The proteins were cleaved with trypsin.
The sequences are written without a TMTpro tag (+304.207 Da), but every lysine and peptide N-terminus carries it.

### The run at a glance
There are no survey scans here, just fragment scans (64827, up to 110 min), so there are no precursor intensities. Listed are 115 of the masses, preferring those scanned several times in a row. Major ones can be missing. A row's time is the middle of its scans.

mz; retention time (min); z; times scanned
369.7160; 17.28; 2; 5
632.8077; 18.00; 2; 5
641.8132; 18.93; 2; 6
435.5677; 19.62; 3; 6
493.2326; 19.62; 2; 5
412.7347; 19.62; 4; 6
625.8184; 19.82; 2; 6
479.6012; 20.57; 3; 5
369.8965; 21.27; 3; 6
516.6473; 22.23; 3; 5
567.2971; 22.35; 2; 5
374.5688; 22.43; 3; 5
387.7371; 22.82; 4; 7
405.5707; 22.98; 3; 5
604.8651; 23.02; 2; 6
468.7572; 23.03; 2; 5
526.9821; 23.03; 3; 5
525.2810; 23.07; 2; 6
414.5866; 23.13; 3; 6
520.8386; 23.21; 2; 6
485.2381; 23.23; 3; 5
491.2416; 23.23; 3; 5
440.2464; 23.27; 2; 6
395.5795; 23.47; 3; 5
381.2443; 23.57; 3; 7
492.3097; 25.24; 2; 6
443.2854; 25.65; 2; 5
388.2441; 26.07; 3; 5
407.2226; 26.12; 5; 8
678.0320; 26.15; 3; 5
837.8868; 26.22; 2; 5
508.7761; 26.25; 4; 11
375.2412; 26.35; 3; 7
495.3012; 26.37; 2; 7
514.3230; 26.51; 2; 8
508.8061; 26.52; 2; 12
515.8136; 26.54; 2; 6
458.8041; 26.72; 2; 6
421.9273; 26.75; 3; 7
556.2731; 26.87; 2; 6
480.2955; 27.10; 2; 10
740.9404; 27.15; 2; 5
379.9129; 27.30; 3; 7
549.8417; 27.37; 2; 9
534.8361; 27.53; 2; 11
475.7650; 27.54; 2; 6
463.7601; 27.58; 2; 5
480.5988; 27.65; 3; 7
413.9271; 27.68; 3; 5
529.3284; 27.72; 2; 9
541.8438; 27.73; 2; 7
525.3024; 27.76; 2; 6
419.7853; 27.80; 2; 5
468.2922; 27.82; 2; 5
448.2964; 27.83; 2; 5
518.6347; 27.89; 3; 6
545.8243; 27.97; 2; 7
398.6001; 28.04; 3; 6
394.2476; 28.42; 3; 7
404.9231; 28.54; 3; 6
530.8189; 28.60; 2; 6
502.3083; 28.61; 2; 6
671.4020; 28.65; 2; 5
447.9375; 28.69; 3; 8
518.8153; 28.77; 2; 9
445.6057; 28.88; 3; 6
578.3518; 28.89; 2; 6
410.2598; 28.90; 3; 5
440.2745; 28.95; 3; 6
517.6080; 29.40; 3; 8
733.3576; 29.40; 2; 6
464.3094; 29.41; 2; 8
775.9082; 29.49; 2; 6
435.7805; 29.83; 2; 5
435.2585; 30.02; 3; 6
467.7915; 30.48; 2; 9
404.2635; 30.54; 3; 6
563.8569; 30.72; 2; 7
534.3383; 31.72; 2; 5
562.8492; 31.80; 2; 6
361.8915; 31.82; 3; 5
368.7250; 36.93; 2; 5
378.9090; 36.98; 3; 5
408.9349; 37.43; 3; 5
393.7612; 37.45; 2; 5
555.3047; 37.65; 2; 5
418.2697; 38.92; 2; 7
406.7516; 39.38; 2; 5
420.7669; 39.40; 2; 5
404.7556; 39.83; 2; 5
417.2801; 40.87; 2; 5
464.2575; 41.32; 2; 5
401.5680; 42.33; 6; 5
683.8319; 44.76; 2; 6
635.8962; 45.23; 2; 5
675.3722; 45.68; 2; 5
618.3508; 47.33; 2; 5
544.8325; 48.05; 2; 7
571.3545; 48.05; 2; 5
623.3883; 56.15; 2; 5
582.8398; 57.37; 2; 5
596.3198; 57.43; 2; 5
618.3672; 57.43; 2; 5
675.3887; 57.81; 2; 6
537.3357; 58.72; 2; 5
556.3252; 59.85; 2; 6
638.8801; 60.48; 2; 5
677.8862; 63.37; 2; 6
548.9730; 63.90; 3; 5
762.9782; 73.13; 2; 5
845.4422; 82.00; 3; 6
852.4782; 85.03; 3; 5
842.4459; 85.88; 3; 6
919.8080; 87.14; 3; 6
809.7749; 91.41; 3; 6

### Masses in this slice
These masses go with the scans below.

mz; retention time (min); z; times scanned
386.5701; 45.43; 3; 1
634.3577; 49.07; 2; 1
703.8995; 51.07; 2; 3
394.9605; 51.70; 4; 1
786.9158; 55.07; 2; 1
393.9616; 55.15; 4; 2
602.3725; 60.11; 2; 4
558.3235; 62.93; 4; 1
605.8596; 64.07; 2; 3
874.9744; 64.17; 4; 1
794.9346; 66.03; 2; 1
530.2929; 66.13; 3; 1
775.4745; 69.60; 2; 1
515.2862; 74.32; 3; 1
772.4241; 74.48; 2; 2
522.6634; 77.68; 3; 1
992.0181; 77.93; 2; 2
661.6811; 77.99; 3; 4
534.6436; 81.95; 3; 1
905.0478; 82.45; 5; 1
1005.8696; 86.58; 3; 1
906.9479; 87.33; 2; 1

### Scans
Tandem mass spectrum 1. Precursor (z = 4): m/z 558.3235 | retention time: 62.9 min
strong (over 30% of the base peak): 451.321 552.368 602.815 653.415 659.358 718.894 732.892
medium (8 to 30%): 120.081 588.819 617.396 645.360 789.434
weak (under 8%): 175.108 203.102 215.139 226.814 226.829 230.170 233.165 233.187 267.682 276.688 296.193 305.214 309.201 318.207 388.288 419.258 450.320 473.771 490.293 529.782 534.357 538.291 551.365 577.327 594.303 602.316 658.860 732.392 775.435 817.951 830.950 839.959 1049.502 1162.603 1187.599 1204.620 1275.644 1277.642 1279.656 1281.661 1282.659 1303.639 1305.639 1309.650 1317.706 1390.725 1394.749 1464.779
Assigned peaks:
imm F	120.081
internal-TT-CO	175.108
internal-TT	203.102
internal-IT	215.139
y2-H2O 2+	267.682
y2 2+	276.688
cleaved tag	305.214
y3-H2O 2+	318.207
b1	419.258
y1	451.321
b6 2+	473.771
b2	490.293
b7-NH3 2+	529.782
y2-H2O	534.357
b7 2+	538.291
y2	552.368
b3	577.327
b8-NH3 2+	594.303
b8 2+	602.815
y3	653.415
b9 2+	659.358
b10 2+	732.892
b11 2+	789.434
b12-H2O 2+	830.950
b12 2+	839.959
b8-NH3	1187.599
b8	1204.620
b9	1317.706
b10	1464.779
Sequence: NASVNREELFITTK [confident]

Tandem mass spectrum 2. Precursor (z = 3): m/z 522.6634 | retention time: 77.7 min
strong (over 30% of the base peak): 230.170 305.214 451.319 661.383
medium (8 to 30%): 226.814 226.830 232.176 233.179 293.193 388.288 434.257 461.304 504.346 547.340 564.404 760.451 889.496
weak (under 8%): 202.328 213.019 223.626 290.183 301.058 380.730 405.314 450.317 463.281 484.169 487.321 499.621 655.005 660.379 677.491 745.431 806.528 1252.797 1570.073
Assigned peaks:
cleaved tag	305.214
b1	434.257
y1	451.319
b2	547.340
y2	564.404
b3	661.383
y3	677.491
b4	760.451
y4	806.528
b5	889.496
Sequence: ELNVELLK [confident]

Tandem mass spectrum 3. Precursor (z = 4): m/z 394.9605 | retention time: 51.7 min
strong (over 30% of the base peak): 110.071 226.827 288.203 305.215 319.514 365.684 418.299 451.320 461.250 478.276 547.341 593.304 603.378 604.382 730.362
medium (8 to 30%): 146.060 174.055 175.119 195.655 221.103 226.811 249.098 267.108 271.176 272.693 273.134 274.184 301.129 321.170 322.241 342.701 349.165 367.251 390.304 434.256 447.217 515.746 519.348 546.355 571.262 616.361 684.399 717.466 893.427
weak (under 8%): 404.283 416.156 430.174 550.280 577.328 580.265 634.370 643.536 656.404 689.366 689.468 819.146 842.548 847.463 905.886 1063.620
Assigned peaks:
imm H	110.071
y1	175.119
internal-EH-H2O	249.098
internal-EH	267.108
y2-NH3	271.176
internal-HY-CO	273.134
y2	288.203
internal-HY	301.129
cleaved tag	305.215
b3 2+	342.701
y5 2+	365.684
a1	390.304
internal-YHD	416.156
b1	418.299
internal-EHY	430.174
y6 2+	447.217
y3-NH3	461.250
y3	478.276
y7 2+	515.746
a2	519.348
b2	547.341
b6 2+	550.280
y8-H2O 2+	571.262
y8 2+	580.265
y4	593.304
a3	656.404
b3	684.399
y5	730.362
b4	847.463
y6	893.427
Sequence: IEHYHDW[+3.9949]LR [fairly confident]

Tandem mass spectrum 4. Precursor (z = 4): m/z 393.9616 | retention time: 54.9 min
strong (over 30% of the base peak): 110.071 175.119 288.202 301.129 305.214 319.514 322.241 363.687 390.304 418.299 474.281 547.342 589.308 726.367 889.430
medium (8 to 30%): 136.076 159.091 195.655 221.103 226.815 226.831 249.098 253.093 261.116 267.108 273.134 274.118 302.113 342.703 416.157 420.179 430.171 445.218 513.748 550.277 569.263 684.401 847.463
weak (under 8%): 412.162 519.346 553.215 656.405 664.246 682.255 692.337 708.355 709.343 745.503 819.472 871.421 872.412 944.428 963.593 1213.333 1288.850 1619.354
Against scan 3, this peptide measures about 4.00 Da lighter. The peaks in common include that scan's b1, b2, b3, b3 2+, b4, b6 2+, y1 and y2. Shifted by that mass, divided by the ion's charge: scan 3's y3 to 474.281, y4 to 589.308, y5 to 726.367, y5 2+ to 363.687, y6 to 889.430.
Assigned peaks:
imm H	110.071
imm Y	136.076
imm W	159.091
y1	175.119
internal-EH-H2O	249.098
internal-HD	253.093
internal-EH	267.108
internal-HY-CO	273.134
internal-DW-CO	274.118
y2	288.202
internal-HY	301.129
internal-DW	302.113
cleaved tag	305.214
b3 2+	342.703
y5 2+	363.687
a1	390.304
internal-EHY-H2O	412.162
internal-YHD	416.157
b1	418.299
internal-EHY	430.171
y6 2+	445.218
y3	474.281
y7 2+	513.748
a2	519.346
b2	547.342
b6 2+	550.277
internal-HYHD	553.215
y8-H2O 2+	569.263
y4	589.308
a3	656.405
b3	684.401
y5-H2O	708.355
y5-NH3	709.343
y5	726.367
a4	819.472
b4	847.463
y6-H2O	871.421
y6	889.430
Sequence: IEHYHDWLR [confident]

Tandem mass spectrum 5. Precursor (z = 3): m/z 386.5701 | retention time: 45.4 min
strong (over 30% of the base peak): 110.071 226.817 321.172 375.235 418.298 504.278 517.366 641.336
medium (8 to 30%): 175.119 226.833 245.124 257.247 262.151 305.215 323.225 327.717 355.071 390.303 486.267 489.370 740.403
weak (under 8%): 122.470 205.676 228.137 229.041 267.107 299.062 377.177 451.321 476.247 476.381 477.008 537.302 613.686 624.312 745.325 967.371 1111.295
Assigned peaks:
imm H	110.071
y1	175.119
y2-NH3	245.124
y2	262.151
internal-HE	267.107
cleaved tag	305.215
y5 2+	321.172
b3 2+	327.717
y3	375.235
a1	390.303
b1	418.298
y4-H2O	486.267
a2	489.370
y4	504.278
b2	517.366
y5-NH3	624.312
y5	641.336
y6	740.403
Sequence: LVHELSR [confident]

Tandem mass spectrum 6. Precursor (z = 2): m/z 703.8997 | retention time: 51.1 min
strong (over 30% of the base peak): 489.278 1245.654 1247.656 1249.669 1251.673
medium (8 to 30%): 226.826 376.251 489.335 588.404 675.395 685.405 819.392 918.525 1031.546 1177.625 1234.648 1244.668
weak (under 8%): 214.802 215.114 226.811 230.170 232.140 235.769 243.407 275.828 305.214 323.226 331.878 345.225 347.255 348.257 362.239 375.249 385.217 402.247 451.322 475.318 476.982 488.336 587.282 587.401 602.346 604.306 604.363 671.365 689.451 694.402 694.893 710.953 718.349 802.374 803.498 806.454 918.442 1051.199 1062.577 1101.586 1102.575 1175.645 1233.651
Assigned peaks:
y2-NH3	215.114
y2	232.140
cleaved tag	305.214
y3	345.225
a1	348.257
b1	376.251
y4-NH3	385.217
y4	402.247
y5	489.278
b2	489.335
y6-NH3	587.282
b3	588.404
y6	604.306
b4	689.451
precursor-H2O 2+	694.893
y8	718.349
y9-NH3	802.374
b6	803.498
y9	819.392
b7	918.525
y11	1031.546
b9	1062.577
b10	1175.645
Sequence: ALVTGGDSGIGR [confident]

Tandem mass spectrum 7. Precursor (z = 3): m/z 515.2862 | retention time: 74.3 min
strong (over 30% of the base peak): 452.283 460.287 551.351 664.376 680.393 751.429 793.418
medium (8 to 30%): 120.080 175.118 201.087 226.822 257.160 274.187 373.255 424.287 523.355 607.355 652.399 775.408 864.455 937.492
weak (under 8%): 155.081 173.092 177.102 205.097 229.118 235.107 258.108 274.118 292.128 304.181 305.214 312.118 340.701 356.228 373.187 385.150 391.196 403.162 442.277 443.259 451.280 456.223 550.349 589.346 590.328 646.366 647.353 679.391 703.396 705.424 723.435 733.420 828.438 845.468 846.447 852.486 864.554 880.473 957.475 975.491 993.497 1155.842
Assigned peaks:
imm F	120.080
internal-EA-CO	173.092
y1	175.118
internal-GF-CO	177.102
internal-EA	201.087
internal-GF	205.097
internal-VE	229.118
internal-FS	235.107
y2-NH3	257.160
internal-AEG	258.108
internal-GFS-H2O	274.118
y2	274.187
internal-GFS	292.128
y5 2+	304.181
cleaved tag	305.214
y3-NH3	356.228
y3	373.255
internal-GFSV	391.196
a1	424.287
y4-H2O	442.277
y4-NH3	443.259
b1	452.283
y4	460.287
a2	523.355
b2	551.351
y5-H2O	589.346
y5-NH3	590.328
y5	607.355
y6-H2O	646.366
y6-NH3	647.353
a3	652.399
y6	664.376
b3	680.393
a4	723.435
b4-H2O	733.420
b4	751.429
y7-H2O	775.408
y7	793.418
y8-H2O	846.447
y8	864.455
b5	880.473
b6	937.492
y9-H2O	975.491
y9	993.497
Sequence: FVEAEGFSVVR [confident]

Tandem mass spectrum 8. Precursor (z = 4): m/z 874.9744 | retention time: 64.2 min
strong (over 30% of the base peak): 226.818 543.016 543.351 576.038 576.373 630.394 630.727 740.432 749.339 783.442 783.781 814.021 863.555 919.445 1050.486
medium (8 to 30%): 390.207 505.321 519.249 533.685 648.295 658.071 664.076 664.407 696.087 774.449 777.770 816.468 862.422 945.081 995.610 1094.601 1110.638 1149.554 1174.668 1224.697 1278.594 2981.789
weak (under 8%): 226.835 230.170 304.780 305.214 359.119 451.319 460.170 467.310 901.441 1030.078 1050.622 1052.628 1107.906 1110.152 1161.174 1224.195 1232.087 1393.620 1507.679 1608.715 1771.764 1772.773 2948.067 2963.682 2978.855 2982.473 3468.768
Assigned peaks:
cleaved tag	305.214
internal-NDE	359.119
y3	390.207
internal-TNDE	460.170
b4 3+	467.310
b5 3+	505.321
y4	519.249
b6 3+	543.016
b6 3+ M+1	543.351
b7 3+	576.038
b7 3+ M+1	576.373
b8 3+	630.394
b8 3+ M+1	630.727
y5	648.295
b9 3+	664.076
b9 3+ M+1	664.407
b11 3+	740.432
y6	749.339
b12 3+	783.442
b12 3+ M+1	783.781
b6 2+	814.021
b13 3+	816.468
y7	862.422
b7 2+	863.555
y8-H2O	901.441
y8	919.445
b8 2+	945.081
b9 2+	995.610
y9	1050.486
b10 2+	1052.628
b11 2+	1110.152
y10	1149.554
b12 2+	1174.668
b13 2+	1224.195
b13 2+ M+1	1224.697
y11	1278.594
y12	1393.620
y13	1507.679
y14	1608.715
y15	1771.764
y15 M+1	1772.773
Sequence: KKTENIVYTNDEVMGLTEESQR [confident]

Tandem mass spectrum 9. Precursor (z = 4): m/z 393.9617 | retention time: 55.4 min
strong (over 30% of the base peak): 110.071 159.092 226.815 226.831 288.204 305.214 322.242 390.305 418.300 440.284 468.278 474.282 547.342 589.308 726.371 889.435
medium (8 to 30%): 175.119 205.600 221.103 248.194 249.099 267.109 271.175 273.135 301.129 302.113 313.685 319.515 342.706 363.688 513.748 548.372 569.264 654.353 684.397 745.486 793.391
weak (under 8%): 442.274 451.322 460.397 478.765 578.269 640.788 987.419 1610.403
Same precursor as scan 4 and at about the same time. Shared peaks include that scan's y1, y2, y3, y4, y5, y5 2+, y6 and y7 2+.
Assigned peaks:
imm H	110.071
imm W	159.092
y1	175.119
internal-EH-H2O	249.099
internal-EH	267.109
y2-NH3	271.175
internal-HY-CO	273.135
y2	288.204
internal-HY	301.129
internal-DW	302.113
cleaved tag	305.214
b3 2+	342.706
y5 2+	363.688
a1	390.305
b1	418.300
y3	474.282
y7 2+	513.748
b2	547.342
y8-H2O 2+	569.264
y8 2+	578.269
y4	589.308
b3	684.397
y5	726.371
y6	889.435
Sequence: IEHYHDWLR [confident]

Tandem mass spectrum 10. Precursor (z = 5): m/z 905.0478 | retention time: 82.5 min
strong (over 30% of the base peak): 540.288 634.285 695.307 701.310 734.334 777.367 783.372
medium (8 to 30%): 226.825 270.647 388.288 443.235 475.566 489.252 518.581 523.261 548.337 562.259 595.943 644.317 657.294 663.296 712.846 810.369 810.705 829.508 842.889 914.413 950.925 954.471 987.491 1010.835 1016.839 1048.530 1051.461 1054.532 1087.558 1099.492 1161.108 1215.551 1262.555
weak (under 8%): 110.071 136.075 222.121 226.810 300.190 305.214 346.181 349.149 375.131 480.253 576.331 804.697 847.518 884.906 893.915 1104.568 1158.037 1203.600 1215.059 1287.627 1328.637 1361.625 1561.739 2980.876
Assigned peaks:
imm H	110.071
imm Y	136.075
y4 2+	222.121
y5 2+	270.647
internal-VSL	300.190
cleaved tag	305.214
y3	346.181
internal-YGQ	349.149
internal-MNE	375.131
y4	443.235
b9 3+	475.566
b6 2+	489.252
b10 3+	518.581
y5-NH3	523.261
y5	540.288
internal-DK	548.337
b11 3+	562.259
b12 3+	595.943
b13 3+	634.285
b8 2+	644.317
b14 3+	663.296
b15 3+	701.310
b9 2+	712.846
b16 3+	734.334
b10 2+	777.367
y7	783.372
b18 3+	810.369
b18 3+ M+1	810.705
b11 2+	842.889
b12-NH3 2+	884.906
y8	914.413
b13 2+	950.925
b19 3+	954.471
b20 3+	987.491
b15 2+	1051.461
y10	1099.492
y17 2+	1104.568
y18 2+	1161.108
b18 2+	1215.059
b18 2+ M+1	1215.551
y11	1262.555
b8	1287.627
y12	1361.625
y14	1561.739
Sequence: TREGNDFYHEMTDSNVIDKVSLVYGQMNEPPGNR [confident]

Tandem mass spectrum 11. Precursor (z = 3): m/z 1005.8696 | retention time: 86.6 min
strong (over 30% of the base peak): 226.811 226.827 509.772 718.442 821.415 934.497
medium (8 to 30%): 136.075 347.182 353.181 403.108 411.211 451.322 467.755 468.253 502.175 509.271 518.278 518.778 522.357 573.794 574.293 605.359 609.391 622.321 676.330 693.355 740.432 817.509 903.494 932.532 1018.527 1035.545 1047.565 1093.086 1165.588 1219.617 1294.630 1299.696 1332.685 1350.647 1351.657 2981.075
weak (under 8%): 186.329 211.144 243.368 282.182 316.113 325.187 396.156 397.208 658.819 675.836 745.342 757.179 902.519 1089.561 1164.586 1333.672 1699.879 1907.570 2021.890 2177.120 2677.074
Assigned peaks:
imm Y	136.075
internal-PLA	282.182
internal-PLAD	397.208
y1	451.322
y2	522.357
b3	605.359
y3	609.391
b4	718.442
y4	740.432
b5	817.509
y5	903.494
b6	932.532
y6	1018.527
y7	1089.561
y9	1299.696
b14-NH3	1699.879
Sequence: NSVLVDNGDLIQGSPLADYMSAK [confident]

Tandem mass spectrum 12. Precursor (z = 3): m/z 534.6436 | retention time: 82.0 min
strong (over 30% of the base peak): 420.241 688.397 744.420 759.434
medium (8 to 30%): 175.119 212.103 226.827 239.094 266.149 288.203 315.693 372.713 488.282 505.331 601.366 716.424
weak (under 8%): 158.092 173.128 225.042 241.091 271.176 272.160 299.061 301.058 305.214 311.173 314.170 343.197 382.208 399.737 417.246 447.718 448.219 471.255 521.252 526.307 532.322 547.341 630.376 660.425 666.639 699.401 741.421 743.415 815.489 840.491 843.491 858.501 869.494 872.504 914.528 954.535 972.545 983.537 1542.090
Assigned peaks:
y1-NH3	158.092
y1	175.119
internal-PN	212.103
y2-NH3	271.176
internal-ASL	272.160
y2	288.203
cleaved tag	305.214
internal-PNV	311.173
internal-LAE	314.170
internal-ASLA	343.197
internal-PNVA	382.208
y3	417.246
b1	420.241
y4-NH3	471.255
y4	488.282
a2	505.331
y5	601.366
b3	630.376
y6	688.397
a4	716.424
y7-H2O	741.421
b4	744.420
y7	759.434
a5	815.489
y8-H2O	840.491
b5	843.491
y8	858.501
b6	914.528
y9-H2O	954.535
y9	972.545
b7-H2O	983.537
Sequence: DLPNVASLAELR [confident]

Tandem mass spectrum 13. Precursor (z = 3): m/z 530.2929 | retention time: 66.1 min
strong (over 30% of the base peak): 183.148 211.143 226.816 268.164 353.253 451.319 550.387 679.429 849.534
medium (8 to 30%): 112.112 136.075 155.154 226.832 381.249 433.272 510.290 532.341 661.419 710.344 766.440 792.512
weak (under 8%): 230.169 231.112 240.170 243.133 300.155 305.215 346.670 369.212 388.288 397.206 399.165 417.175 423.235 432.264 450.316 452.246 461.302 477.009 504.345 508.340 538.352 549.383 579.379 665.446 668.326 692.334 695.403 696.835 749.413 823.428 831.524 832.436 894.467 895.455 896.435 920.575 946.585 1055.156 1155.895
Assigned peaks:
imm Y	136.075
cleaved tag	305.215
y6-H2O 2+	346.670
y3	423.235
b1	433.272
a2	504.345
b2	532.341
y6-H2O	692.334
b3	695.403
y6	710.344
b4-NH3	749.413
b4	766.440
y7	823.428
y8	894.467
Sequence: QVYALGTETFR [fairly confident]

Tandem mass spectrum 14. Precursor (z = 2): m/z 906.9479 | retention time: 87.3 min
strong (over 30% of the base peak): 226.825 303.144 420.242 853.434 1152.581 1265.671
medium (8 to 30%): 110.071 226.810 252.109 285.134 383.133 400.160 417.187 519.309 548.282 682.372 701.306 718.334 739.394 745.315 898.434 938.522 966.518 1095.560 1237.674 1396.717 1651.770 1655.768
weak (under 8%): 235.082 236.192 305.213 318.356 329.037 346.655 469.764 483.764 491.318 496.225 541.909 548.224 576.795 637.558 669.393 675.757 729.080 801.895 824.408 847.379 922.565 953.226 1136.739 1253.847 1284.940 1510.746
Assigned peaks:
imm H	110.071
internal-NH	252.109
y2-H2O	285.134
y2	303.144
cleaved tag	305.213
y3-NH3	400.160
y3	417.187
b1	420.242
a2	491.318
b2	519.309
y4	548.224
b3	682.372
y6-NH3	701.306
y6	718.334
b4	739.394
b12 2+	824.408
y7	847.379
b5	853.434
precursor-NH3 2+	898.434
a6	938.522
b6	966.518
b7	1095.560
b8	1152.581
a9	1237.674
b9	1265.671
b10	1396.717
b11	1510.746
Sequence: DVYGNIEGLMNHF [confident]

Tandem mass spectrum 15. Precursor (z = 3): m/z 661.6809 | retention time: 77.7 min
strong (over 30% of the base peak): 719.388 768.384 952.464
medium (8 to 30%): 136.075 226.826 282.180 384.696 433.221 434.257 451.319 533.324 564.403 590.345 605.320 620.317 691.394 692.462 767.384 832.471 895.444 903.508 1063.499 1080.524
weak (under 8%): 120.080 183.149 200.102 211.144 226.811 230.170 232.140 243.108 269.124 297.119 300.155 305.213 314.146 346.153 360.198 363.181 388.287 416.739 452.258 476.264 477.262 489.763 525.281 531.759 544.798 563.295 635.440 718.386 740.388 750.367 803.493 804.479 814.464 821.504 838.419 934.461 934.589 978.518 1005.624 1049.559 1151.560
Assigned peaks:
imm F	120.080
internal-AQ	200.102
y2	232.140
internal-QGG	243.108
internal-GEL	300.155
cleaved tag	305.213
internal-AQGG	314.146
y3-NH3	346.153
y3	363.181
b1	434.257
y4	476.264
y11-H2O 2+	531.759
b2	533.324
y5	563.295
b3	590.345
y6	620.317
a4	691.394
b4	719.388
y7	767.384
a5	804.479
b5-H2O	814.464
b5	832.471
y8	838.419
y9	895.444
b6	903.508
y10-H2O	934.461
y10	952.464
y11-NH3	1063.499
y11	1080.524
y12	1151.560
Sequence: EVGELAQGGAFGSIMGR [confident]
Looks chimeric with: GDQYPIALEGALK (3+), giving y1 451.319, b2 477.262, y2 564.403, b3 605.320, y3 635.440, y4 692.462, b4 768.384, y5 821.504, y6 934.589, b6 978.518, y7 1005.624, b7 1049.559

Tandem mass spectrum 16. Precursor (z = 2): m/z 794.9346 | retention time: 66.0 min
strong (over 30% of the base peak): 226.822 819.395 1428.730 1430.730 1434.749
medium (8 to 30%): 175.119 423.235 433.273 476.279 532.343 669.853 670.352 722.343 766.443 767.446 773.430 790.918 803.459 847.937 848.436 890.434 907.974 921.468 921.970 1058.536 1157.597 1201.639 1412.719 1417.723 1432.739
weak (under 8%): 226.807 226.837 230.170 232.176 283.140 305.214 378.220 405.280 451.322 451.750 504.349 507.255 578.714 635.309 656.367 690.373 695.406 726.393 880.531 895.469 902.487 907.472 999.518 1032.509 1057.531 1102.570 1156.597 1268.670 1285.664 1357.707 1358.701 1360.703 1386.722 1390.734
Same neutral mass as scan 13, at another charge and at about the same time. Recurring here: that scan's b1, b2, b3, b4 and y3.
Assigned peaks:
y1	175.119
cleaved tag	305.214
a1	405.280
y3	423.235
b1	433.273
a2	504.349
b2	532.343
y5-H2O	635.309
b3	695.406
b4	766.443
y9	1057.531
y10	1156.597
Sequence: QVYALGTETFR [fairly confident]
Looks chimeric with: GNPTVEAEVHLEGGFVGM[+15.9949]AAAPSGASTGSR (4+), giving b2 476.279, y5 507.255, y8 722.343, y9 819.395, y10 890.434, b6 902.487, y12 1032.509, b8 1102.570, b9 1201.639

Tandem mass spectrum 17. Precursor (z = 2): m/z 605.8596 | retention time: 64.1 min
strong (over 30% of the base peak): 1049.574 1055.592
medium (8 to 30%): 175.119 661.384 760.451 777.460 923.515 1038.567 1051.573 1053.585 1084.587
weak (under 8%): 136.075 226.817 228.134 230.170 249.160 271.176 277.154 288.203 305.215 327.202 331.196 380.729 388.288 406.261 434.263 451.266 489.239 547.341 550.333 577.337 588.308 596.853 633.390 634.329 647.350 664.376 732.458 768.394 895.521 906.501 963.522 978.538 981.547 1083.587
Assigned peaks:
imm Y	136.075
y1	175.119
y2-NH3	271.176
y2	288.203
cleaved tag	305.215
internal-LNV	327.202
a1	406.261
y3	451.266
b2	547.341
y4	550.333
precursor-H2O 2+	596.853
a3	633.390
y5-NH3	647.350
b3	661.384
y5	664.376
a4	732.458
b4	760.451
y6	777.460
a5	895.521
b5	923.515
Sequence: ELNVYLR [confident]

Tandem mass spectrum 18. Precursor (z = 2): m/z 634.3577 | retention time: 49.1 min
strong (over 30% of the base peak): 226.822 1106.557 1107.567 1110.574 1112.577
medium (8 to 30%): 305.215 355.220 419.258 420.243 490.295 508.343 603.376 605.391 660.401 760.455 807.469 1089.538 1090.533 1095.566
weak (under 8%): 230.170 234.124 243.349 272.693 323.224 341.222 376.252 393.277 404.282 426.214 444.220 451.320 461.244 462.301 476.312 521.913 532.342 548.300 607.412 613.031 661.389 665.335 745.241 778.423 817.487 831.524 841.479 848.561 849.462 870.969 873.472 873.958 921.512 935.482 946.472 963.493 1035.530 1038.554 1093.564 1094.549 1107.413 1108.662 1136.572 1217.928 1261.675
Assigned peaks:
cleaved tag	305.215
b1	419.258
y4-NH3	444.220
y4	461.244
a2	462.301
b2	490.295
b3	603.376
b4	660.401
y6	665.335
y7	778.423
b5	807.469
y8	849.462
b6	921.512
Sequence: NAIGFNTAR [fairly confident]

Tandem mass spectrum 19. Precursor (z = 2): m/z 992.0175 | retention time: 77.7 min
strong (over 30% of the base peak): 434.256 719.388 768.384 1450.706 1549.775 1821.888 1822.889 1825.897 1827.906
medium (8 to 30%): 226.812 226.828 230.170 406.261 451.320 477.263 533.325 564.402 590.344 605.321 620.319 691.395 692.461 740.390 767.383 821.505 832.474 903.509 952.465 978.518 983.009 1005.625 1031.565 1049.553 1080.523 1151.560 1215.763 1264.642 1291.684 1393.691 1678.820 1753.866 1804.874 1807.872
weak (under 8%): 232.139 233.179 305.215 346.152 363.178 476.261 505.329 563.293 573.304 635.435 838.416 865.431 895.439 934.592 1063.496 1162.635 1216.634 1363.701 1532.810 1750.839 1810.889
The same neutral mass as scan 15, in a different charge state and at about the same time. Shared peaks include scan 15's y5, y6, y7, y8, y9, y10, y11 and y12.
Assigned peaks:
y2	232.139
cleaved tag	305.215
y3-NH3	346.152
y3	363.178
a1	406.261
b1	434.256
y4	476.261
a2	505.329
b2	533.325
y5	563.293
b3	590.344
y6	620.319
a4	691.395
b4	719.388
y7	767.383
b5	832.474
y8	838.416
y9	895.439
b6	903.509
y10	952.465
precursor-H2O 2+	983.009
b7	1031.565
y11-NH3	1063.496
y11	1080.523
y12	1151.560
b10	1216.634
y13	1264.642
b11	1363.701
y14	1393.691
y15	1450.706
y16	1549.775
Sequence: EVGELAQGGAFGSIMGR [confident]
Looks chimeric with: GDQYPIALEGALK (2+), giving y1 451.320, b2 477.263, y2 564.402, b3 605.321, y3 635.435, y4 692.461, b4 768.384, y5 821.505, b5 865.431, y6 934.592, b6 978.518, y7 1005.625, b7 1049.553, b8 1162.635, y9 1215.763, b9 1291.684

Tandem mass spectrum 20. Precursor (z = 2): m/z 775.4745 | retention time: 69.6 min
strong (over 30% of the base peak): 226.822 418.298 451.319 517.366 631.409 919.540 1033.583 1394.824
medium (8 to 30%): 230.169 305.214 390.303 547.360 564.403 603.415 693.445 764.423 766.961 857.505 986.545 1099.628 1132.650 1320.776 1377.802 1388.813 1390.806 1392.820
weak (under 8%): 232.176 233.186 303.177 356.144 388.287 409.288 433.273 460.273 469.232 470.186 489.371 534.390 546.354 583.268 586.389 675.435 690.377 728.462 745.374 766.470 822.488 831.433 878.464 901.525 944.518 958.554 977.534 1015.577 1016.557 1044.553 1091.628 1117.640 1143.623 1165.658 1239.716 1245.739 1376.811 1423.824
Assigned peaks:
cleaved tag	305.214
internal-PEE	356.144
a1	390.303
b1	418.298
y1	451.319
y5 2+	460.273
internal-PEEL	469.232
internal-NPEE	470.186
a2	489.371
b2	517.366
y2	564.403
a3	603.415
b3	631.409
y3-H2O	675.435
y3	693.445
b4	728.462
precursor-H2O 2+	766.470
precursor-NH3 2+	766.961
y4	822.488
b5	857.505
y5-H2O	901.525
y5	919.540
a6	958.554
b6	986.545
y6-H2O	1015.577
y6-NH3	1016.557
y6	1033.583
b7	1099.628
y7	1132.650
Sequence: LVNPEELK [confident]

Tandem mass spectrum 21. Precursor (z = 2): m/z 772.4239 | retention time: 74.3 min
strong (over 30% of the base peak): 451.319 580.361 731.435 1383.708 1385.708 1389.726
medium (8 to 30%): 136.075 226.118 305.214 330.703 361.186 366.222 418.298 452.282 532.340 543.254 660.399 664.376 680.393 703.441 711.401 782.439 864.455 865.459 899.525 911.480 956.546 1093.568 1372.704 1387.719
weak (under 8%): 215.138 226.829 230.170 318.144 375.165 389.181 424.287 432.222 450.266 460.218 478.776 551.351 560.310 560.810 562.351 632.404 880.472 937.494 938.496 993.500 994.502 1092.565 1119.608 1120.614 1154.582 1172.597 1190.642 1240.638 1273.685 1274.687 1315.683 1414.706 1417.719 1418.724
The same neutral mass as scan 7, at another charge and at about the same time. The peaks in common include scan 7's b1, b2, b3, b5, b6, y6, y8 and y9.
Assigned peaks:
cleaved tag	305.214
a1	424.287
b1	452.282
b2	551.351
y6	664.376
b3	680.393
y8	864.455
b5	880.472
b6	937.494
b6 M+1	938.496
y9	993.500
y10	1092.565
Sequence: FVEAEGFSVVR [fairly confident]
Looks chimeric with: LNQAPAGYATIEAMEK (3+), giving y1 451.319, b2 532.340, y2 580.361, b3 660.399, y3 711.401, b4 731.435, y4 782.439, b6 899.525, y5 911.480, b7 956.546, b8 1119.608, b9 1190.642

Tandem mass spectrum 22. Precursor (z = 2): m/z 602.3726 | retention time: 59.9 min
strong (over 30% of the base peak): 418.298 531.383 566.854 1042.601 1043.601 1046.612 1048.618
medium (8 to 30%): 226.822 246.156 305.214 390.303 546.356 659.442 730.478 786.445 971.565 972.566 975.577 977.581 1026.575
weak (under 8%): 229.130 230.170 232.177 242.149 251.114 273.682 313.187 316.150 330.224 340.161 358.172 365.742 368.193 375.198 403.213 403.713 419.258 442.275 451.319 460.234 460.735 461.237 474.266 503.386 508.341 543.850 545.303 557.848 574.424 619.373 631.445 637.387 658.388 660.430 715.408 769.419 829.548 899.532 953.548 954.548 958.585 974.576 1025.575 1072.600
Assigned peaks:
y2-NH3	229.130
y2	246.156
cleaved tag	305.214
internal-QIA	313.187
y3-NH3	358.172
y3	375.198
a1	390.303
b1	418.298
y4	474.266
y5	545.303
b2	546.356
b7 2+	557.848
a3	631.445
y6	658.388
b3	659.442
b4	730.478
y7-NH3	769.419
y7	786.445
b5	829.548
b6	958.585
Sequence: IQIAVERA [confident]

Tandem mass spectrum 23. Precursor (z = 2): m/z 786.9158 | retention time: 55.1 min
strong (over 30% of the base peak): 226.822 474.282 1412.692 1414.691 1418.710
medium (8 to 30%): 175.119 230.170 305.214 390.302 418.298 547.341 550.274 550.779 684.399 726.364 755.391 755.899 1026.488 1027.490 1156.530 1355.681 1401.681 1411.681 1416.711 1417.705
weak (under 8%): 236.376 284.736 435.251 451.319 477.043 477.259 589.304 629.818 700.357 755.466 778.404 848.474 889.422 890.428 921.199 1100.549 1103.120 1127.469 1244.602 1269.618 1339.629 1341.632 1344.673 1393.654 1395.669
The same neutral mass as scan 4, in a different charge state and at about the same time. Shared peaks include that scan's b2, b3, b6 2+, y1, y3, y4, y5 and y6.
Assigned peaks:
y1	175.119
cleaved tag	305.214
a1	390.302
b1	418.298
y3	474.282
b2	547.341
b6 2+	550.274
b6 2+ M+1	550.779
y4	589.304
b3	684.399
y5	726.364
precursor-NH3 2+	778.404
y6	889.422
y7	1026.488
Sequence: IEHYHDWLR [confident]

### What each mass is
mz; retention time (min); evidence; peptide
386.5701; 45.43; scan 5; LVHELSR
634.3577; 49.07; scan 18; NAIGFNTAR
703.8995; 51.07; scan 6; ALVTGGDSGIGR
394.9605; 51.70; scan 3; IEHYHDW[+3.9949]LR
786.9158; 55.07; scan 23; IEHYHDWLR
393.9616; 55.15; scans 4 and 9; IEHYHDWLR
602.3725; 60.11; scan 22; IQIAVERA
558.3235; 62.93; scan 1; NASVNREELFITTK
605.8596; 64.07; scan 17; ELNVYLR
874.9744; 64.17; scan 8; KKTENIVYTNDEVMGLTEESQR
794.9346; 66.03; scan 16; QVYALGTETFR
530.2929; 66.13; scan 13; QVYALGTETFR
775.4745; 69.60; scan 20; LVNPEELK
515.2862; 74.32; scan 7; FVEAEGFSVVR
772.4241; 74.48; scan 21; FVEAEGFSVVR
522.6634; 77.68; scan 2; ELNVELLK
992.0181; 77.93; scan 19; EVGELAQGGAFGSIMGR
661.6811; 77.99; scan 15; EVGELAQGGAFGSIMGR
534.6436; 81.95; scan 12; DLPNVASLAELR
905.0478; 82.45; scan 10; TREGNDFYHEMTDSNVIDKVSLVYGQMNEPPGNR
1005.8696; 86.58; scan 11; NSVLVDNGDLIQGSPLADYMSAK
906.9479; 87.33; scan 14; DVYGNIEGLMNHF